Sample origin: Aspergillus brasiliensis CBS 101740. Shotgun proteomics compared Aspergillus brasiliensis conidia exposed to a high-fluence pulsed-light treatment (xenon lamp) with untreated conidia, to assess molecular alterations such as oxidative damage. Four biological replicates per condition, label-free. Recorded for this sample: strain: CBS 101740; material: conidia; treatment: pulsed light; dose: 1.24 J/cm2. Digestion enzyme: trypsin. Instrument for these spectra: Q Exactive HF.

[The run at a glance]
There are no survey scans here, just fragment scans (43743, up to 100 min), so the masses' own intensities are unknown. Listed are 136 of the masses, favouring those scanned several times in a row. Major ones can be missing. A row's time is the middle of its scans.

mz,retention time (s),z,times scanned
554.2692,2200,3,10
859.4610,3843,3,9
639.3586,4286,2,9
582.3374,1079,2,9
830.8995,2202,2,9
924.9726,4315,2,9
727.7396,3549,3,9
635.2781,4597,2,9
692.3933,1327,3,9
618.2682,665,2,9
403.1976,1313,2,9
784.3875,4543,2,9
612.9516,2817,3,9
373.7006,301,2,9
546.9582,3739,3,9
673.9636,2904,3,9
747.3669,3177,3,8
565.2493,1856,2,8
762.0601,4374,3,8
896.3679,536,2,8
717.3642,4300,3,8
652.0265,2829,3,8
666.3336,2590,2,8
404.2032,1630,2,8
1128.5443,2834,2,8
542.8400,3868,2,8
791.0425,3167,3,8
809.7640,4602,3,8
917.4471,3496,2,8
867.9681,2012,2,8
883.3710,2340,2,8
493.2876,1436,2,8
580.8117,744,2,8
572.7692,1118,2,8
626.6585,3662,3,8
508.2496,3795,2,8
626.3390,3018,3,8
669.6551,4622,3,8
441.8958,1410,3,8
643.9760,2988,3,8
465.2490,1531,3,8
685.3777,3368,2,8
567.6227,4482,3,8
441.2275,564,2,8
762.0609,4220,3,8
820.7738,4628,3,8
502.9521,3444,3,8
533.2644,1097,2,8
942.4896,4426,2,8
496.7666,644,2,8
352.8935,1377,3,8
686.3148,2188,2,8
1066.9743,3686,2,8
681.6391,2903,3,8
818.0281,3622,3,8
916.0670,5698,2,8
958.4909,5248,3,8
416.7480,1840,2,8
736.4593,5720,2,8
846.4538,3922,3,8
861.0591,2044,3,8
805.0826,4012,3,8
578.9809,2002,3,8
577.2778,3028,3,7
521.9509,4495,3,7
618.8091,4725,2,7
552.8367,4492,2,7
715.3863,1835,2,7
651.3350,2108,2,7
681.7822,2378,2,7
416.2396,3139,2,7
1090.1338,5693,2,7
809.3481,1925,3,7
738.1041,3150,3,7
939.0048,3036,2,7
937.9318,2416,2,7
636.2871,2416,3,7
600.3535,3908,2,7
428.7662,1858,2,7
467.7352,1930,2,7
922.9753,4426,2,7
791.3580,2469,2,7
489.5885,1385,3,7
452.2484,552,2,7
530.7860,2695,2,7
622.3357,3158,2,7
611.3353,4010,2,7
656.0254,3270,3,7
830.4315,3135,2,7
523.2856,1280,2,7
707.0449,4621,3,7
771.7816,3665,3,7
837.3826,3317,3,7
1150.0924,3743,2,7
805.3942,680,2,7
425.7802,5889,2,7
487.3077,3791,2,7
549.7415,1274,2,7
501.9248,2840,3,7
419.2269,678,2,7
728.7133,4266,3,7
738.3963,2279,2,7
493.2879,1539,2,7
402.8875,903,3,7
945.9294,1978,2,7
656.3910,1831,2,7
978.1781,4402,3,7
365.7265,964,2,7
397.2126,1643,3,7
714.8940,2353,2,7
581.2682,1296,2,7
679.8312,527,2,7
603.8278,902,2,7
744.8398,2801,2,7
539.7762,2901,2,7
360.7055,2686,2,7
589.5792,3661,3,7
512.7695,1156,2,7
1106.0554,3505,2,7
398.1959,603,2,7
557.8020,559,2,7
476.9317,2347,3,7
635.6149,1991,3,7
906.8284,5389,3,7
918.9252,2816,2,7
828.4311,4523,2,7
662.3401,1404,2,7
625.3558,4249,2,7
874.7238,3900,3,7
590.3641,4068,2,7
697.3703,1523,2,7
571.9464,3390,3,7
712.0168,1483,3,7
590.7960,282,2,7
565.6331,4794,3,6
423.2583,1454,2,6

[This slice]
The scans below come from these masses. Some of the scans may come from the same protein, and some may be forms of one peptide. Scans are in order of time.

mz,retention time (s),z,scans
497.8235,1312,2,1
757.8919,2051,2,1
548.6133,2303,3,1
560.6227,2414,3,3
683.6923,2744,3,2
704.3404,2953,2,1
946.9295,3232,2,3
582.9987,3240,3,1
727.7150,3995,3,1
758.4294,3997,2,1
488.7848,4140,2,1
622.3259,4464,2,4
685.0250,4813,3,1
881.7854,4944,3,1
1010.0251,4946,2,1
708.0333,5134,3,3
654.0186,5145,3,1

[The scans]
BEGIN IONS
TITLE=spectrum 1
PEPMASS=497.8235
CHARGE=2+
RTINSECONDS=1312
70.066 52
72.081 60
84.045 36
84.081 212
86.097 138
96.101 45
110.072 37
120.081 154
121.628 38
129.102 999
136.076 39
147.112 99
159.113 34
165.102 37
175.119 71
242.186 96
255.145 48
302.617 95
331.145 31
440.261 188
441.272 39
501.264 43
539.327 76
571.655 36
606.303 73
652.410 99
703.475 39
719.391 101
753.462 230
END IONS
Assignments: 175.119 (y1), 440.261 (y4), 539.327 (y5), 652.410 (y6), 753.462 (y7), 242.186 (b2), 255.145 (y2-NH3), 70.066 (imm P), 72.081 (imm V), 84.081 (imm K-NH3), 86.097 (imm L/I)
Peptide matches: {"LKTLVPAPR": "99%"}
Source protein: 40S ribosomal protein S27 (ASPBRDRAFT_191493, A0A1L9V2T0)

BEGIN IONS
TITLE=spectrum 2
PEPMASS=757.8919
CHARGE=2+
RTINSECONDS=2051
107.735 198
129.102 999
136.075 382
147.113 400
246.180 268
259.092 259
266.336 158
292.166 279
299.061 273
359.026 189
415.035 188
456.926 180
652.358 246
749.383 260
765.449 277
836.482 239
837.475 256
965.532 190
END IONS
Assignments: 147.113 (y1), 246.180 (y2), 652.358 (y6), 765.449 (y7), 836.482 (y8), 965.532 (y9), 259.092 (b2), 129.102 (y1-H2O), 749.383 (prec-NH3++), 292.166 (int YK), 136.075 (imm Y)
Peptide matches: {"EEYKEAISYGVVK": "99%"}
Source protein: Fructose-bisphosphate aldolase (ASPBRDRAFT_115671, A0A1L9UX01)

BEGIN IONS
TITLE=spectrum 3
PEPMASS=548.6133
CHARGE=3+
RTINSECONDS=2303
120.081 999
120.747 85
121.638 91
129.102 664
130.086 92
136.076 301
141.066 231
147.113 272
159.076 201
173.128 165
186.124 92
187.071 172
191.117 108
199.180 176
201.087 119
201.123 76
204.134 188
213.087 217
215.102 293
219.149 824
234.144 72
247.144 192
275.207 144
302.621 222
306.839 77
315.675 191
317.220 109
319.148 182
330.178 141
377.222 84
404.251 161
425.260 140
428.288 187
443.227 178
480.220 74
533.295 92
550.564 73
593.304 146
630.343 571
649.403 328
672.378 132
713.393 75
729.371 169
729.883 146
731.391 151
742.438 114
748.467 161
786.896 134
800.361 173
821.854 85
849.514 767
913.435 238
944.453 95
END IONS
Assignments: 147.113 (y1), 204.134 (y2), 317.220 (y3), 404.251 (y4), 533.295 (y5), 630.343 (y6), 315.675 (y6++), 731.391 (y7), 729.371 (y14++), 786.896 (y15++), 187.071 (b2), 800.361 (b8), 913.435 (b9), 129.102 (y1-H2O), 130.086 (y1-NH3), 186.124 (y2-H2O), 713.393 (y7-H2O), 159.076 (a2)
Peptide matches: {"ADDGIRDGITPESLGK": "99%"}
Source protein: acetyl-CoA C-acyltransferase (ASPBRDRAFT_153816, A0A1L9UH23)

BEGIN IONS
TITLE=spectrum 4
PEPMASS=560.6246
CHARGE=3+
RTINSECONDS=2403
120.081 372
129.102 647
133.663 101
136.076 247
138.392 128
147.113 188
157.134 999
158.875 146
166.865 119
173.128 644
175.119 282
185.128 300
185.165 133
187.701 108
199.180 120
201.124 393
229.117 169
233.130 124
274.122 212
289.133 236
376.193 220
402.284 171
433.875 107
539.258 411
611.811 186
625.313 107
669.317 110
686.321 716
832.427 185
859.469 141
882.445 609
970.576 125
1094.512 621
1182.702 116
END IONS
Assignments: 175.119 (y1), 376.193 (y3), 539.258 (y4), 686.321 (y5), 882.445 (y7), 1094.512 (y9), 611.811 (y10++), 185.128 (b2), 157.134 (a2), 274.122 (int IC[Carbamidomethyl]), 289.133 (int C[Carbamidomethyl]K), 120.081 (imm F), 136.076 (imm Y)
Peptide matches: {"AIIC[Carbamidomethyl]KPDPVFYSNR": "99%"}
Source protein: Uncharacterized protein (ASPBRDRAFT_134507, A0A1L9U8C5)

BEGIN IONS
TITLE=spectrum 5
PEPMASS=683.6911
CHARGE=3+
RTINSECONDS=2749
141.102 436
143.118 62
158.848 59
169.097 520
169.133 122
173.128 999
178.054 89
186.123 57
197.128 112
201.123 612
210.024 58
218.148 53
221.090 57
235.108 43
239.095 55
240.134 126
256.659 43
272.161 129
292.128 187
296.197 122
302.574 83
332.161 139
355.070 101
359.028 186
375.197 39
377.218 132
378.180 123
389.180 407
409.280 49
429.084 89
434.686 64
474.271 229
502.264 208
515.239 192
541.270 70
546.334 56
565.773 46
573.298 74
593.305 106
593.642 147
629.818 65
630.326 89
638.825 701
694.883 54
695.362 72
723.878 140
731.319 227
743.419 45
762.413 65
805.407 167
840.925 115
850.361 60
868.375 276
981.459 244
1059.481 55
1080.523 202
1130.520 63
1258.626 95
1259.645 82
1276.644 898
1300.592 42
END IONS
Assignments: nothing assigned
Peptide matches: no confident match

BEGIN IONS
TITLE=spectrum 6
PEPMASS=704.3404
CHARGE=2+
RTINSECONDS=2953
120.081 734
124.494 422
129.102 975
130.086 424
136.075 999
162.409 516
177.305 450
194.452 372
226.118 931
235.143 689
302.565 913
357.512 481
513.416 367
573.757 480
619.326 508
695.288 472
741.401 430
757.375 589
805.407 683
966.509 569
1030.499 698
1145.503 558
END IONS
Assignments: 619.326 (y5), 805.407 (y6), 1030.499 (y8), 741.401 (y6-CH4SO), 966.509 (y8-CH4SO), 235.143 (a2), 136.075 (imm Y)
Peptide matches: {"VYDPQWSPIM[Oxidation]R": "90%"}
Source protein: PNPLA domain-containing protein (ASPBRDRAFT_675270, A0A1L9UKX2)

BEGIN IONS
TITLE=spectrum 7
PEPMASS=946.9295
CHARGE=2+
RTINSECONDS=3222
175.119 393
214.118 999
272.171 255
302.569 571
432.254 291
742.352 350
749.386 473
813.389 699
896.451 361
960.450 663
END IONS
Assignments: 175.119 (y1), 432.254 (y4), 742.352 (y6), 813.389 (y7), 960.450 (y8), 214.118 (b2), 749.386 (y7-CH4SO)
Peptide matches: {"VNLDTDM[Oxidation]QFAYM[Oxidation]SGIR": "90%"}
Source protein: Fructose-bisphosphate aldolase (ASPBRDRAFT_115671, A0A1L9UX01)

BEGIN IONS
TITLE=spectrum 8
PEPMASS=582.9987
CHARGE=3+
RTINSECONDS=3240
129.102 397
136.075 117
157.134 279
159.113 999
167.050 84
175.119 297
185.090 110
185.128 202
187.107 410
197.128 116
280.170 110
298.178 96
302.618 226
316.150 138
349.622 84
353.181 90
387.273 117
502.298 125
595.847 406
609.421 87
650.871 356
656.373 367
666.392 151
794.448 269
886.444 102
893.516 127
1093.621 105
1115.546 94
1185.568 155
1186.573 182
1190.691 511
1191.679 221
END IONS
Assignments: 175.119 (y1), 666.392 (y5), 794.448 (y6), 893.516 (y7), 1093.621 (y9), 1190.691 (y10), 595.847 (y10++), 187.107 (b2), 316.150 (b3), 650.871 (y11-H2O++), 159.113 (a2), 185.090 (int PS), 298.178 (int PSL), 136.075 (imm Y)
Peptide matches: {"SVELQPSLVQSYIKR": "99%"}
Source protein: Uncharacterized protein (ASPBRDRAFT_134507, A0A1L9U8C5)

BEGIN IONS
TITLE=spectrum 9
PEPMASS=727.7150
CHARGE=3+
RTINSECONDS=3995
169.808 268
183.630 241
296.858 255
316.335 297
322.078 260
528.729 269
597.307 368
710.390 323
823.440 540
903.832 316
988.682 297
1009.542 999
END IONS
Assignments: 823.440 (y7), 597.307 (b5), 710.390 (b6), 1009.542 (b9)
Peptide matches: {"AQLHFILGEFAEAAKDYQK picked at isotope +2": "60%", "another sequence or form": "40%"}
Source protein: Uncharacterized protein (ASPBRDRAFT_134507, A0A1L9U8C5), if the peptide is right

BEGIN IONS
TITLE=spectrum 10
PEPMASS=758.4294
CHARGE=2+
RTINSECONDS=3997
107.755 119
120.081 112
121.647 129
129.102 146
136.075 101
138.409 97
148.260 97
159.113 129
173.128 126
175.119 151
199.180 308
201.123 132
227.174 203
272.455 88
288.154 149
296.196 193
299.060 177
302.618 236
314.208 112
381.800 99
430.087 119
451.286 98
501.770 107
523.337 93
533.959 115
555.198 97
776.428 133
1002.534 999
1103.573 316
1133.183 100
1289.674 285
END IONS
Assignments: 175.119 (y1), 776.428 (y7), 1002.534 (y9), 501.770 (y9++), 1103.573 (y10), 1289.674 (y12), 227.174 (b2), 314.208 (b3), 296.196 (b3-H2O), 199.180 (a2), 173.128 (int LS-CO), 201.123 (int LS), 288.154 (int SVT), 120.081 (imm F)
Peptide matches: {"ILSVTPEGNALVFR": "90%"}
Source protein: Riboflavin synthase (ASPBRDRAFT_66730, A0A1L9UGE1)

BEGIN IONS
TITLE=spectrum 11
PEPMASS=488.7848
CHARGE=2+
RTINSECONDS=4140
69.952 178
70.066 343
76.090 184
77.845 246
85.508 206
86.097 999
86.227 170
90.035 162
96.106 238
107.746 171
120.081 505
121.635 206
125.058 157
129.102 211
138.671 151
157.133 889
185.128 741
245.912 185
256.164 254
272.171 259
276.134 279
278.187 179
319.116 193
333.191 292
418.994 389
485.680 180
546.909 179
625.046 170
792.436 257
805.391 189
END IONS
Assignments: nothing assigned
Peptide matches: unknown

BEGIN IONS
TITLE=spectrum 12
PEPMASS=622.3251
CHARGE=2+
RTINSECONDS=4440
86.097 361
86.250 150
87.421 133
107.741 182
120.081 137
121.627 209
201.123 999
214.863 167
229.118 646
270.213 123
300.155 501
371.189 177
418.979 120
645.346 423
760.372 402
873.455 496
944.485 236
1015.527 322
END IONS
Assignments: 645.346 (y5), 760.372 (y6), 873.455 (y7), 944.485 (y8), 1015.527 (y9), 229.118 (b2), 300.155 (b3), 371.189 (b4), 201.123 (a2), 86.097 (imm L/I)
Peptide matches: {"DIAALDGNIWR": "99%"}
Source protein: PNPLA domain-containing protein (ASPBRDRAFT_675270, A0A1L9UKX2)

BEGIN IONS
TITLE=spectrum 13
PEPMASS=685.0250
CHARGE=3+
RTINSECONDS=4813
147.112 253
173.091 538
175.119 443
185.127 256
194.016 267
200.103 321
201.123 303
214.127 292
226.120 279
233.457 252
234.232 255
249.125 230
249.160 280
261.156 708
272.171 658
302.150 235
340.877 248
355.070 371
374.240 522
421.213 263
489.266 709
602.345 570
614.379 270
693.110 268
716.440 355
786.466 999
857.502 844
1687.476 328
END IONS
Assignments: 147.112 (y1), 261.156 (y2), 374.240 (y3), 489.266 (y4), 602.345 (y5), 786.466 (y7), 857.502 (y8), 173.091 (b2), 421.213 (b4), 302.150 (b3-H2O), 185.127 (int AL), 200.103 (int AQ), 249.125 (int TF)
Peptide matches: {"ATFTYLEGNAQAALLDLNK": "99%"}
Source protein: Uncharacterized protein (ASPBRDRAFT_134507, A0A1L9U8C5)

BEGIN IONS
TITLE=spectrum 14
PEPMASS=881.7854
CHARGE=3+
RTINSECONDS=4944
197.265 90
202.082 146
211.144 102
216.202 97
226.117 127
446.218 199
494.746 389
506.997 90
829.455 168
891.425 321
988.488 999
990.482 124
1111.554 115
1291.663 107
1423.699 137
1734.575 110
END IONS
Assignments: 226.117 (y3++), 891.425 (y9), 446.218 (y9++), 988.488 (y10), 494.746 (y10++), 1111.554 (b11), 1423.699 (b15-H2O), 211.144 (int LP)
Peptide matches: {"SGIDPSLVNDISVGSVLPPGGGATEFR picked at isotope +2": "55%", "another sequence or form": "45%"}
Source protein: acetyl-CoA C-acyltransferase (ASPBRDRAFT_153816, A0A1L9UH23), if the peptide is right

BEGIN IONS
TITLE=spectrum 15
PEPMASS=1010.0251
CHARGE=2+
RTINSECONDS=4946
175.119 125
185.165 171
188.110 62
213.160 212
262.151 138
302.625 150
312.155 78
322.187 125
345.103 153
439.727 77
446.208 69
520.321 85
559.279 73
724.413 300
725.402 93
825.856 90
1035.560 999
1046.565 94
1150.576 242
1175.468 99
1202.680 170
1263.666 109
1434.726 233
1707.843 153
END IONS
Assignments: 175.119 (y1), 322.187 (y2), 520.321 (y4), 724.413 (y6), 1035.560 (y9), 1150.576 (y10), 1263.666 (y11), 1434.726 (y13), 1707.843 (y16), 213.160 (b2), 185.165 (a2), 312.155 (int DPV)
Peptide matches: {"VLVGSEGNLDPVDGFVVFR": "90%"}
Source protein: L-ascorbic acid binding protein (ASPBRDRAFT_76234, A0A1L9UFU1)

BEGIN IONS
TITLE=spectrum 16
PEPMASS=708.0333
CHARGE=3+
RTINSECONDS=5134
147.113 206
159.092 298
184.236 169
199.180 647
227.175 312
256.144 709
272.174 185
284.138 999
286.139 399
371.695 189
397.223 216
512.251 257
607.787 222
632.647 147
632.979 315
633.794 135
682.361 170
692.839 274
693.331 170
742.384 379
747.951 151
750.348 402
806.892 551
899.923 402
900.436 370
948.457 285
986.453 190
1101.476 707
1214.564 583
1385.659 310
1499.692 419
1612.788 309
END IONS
Assignments: 147.113 (y1), 742.384 (y5), 371.695 (y5++), 986.453 (y7), 1101.476 (y8), 1214.564 (y9), 607.787 (y9++), 692.839 (y11++), 1499.692 (y12), 750.348 (y12++), 1612.788 (y13), 806.892 (y13++), 899.923 (y14++), 948.457 (y15++), 227.175 (b2), 199.180 (a2), 256.144 (int PW-CO), 284.138 (int PW), 286.139 (int LDG), 397.223 (int LPW), 512.251 (int PWLD), 159.092 (imm W)
Peptide matches: {"LLPWLDGLLDEDERYFK": "99%"}
Source protein: Fructose-bisphosphate aldolase (ASPBRDRAFT_115671, A0A1L9UX01)

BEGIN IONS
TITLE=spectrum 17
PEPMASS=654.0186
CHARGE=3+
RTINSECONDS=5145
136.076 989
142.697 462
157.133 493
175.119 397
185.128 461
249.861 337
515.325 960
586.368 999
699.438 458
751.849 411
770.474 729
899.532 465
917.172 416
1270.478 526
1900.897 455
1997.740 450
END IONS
Assignments: 175.119 (y1), 515.325 (y4), 586.368 (y5), 699.438 (y6), 770.474 (y7), 899.532 (y8), 185.128 (b2), 157.133 (a2), 136.076 (imm Y)
Peptide matches: {"ALELGDLGEYEALALNLR": "90%"}
Source protein: Uncharacterized protein (ASPBRDRAFT_134507, A0A1L9U8C5)

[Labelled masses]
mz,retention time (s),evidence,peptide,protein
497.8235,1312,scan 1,LKTLVPAPR,40S ribosomal protein S27 (A0A1L9V2T0)
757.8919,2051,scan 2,EEYKEAISYGVVK,Fructose-bisphosphate aldolase (A0A1L9UX01)
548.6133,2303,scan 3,ADDGIRDGITPESLGK,acetyl-CoA C-acyltransferase (A0A1L9UH23)
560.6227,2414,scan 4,AIIC[Carbamidomethyl]KPDPVFYSNR,Uncharacterized protein (A0A1L9U8C5)
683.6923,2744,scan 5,unknown,-
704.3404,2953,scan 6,VYDPQWSPIM[Oxidation]R,PNPLA domain-containing protein (A0A1L9UKX2)
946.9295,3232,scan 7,VNLDTDM[Oxidation]QFAYM[Oxidation]SGIR,Fructose-bisphosphate aldolase (A0A1L9UX01)
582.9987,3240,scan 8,SVELQPSLVQSYIKR,Uncharacterized protein (A0A1L9U8C5)
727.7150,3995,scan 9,AQLHFILGEFAEAAKDYQK picked at isotope +2 (uncertain),"Uncharacterized protein (A0A1L9U8C5), if the peptide is right"
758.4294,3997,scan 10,ILSVTPEGNALVFR,Riboflavin synthase (A0A1L9UGE1)
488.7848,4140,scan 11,unknown,-
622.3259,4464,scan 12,DIAALDGNIWR,PNPLA domain-containing protein (A0A1L9UKX2)
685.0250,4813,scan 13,ATFTYLEGNAQAALLDLNK,Uncharacterized protein (A0A1L9U8C5)
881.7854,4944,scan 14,SGIDPSLVNDISVGSVLPPGGGATEFR picked at isotope +2 (uncertain),"acetyl-CoA C-acyltransferase (A0A1L9UH23), if the peptide is right"
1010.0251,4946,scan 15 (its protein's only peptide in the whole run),VLVGSEGNLDPVDGFVVFR,L-ascorbic acid binding protein (A0A1L9UFU1) (rests on one peptide)
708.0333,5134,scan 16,LLPWLDGLLDEDERYFK,Fructose-bisphosphate aldolase (A0A1L9UX01)
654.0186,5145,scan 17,ALELGDLGEYEALALNLR,Uncharacterized protein (A0A1L9U8C5)

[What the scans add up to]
- Scans 2, 7 and 16: 3 peptides of Fructose-bisphosphate aldolase (ASPBRDRAFT_115671, A0A1L9UX01). These scans cover residues 116-132 and 274-302 of its 360 residues.
- Scans 4, 8, 13 and 17: 4 peptides of Uncharacterized protein (ASPBRDRAFT_134507, A0A1L9U8C5). These scans cover residues 164-177 and 331-382 of its 629 residues. Scan 9 may belong here too.
- Scans 6 and 12: 2 peptides of PNPLA domain-containing protein (ASPBRDRAFT_675270, A0A1L9UKX2). These scans cover residues 191-201 and 255-265 of its 480 residues.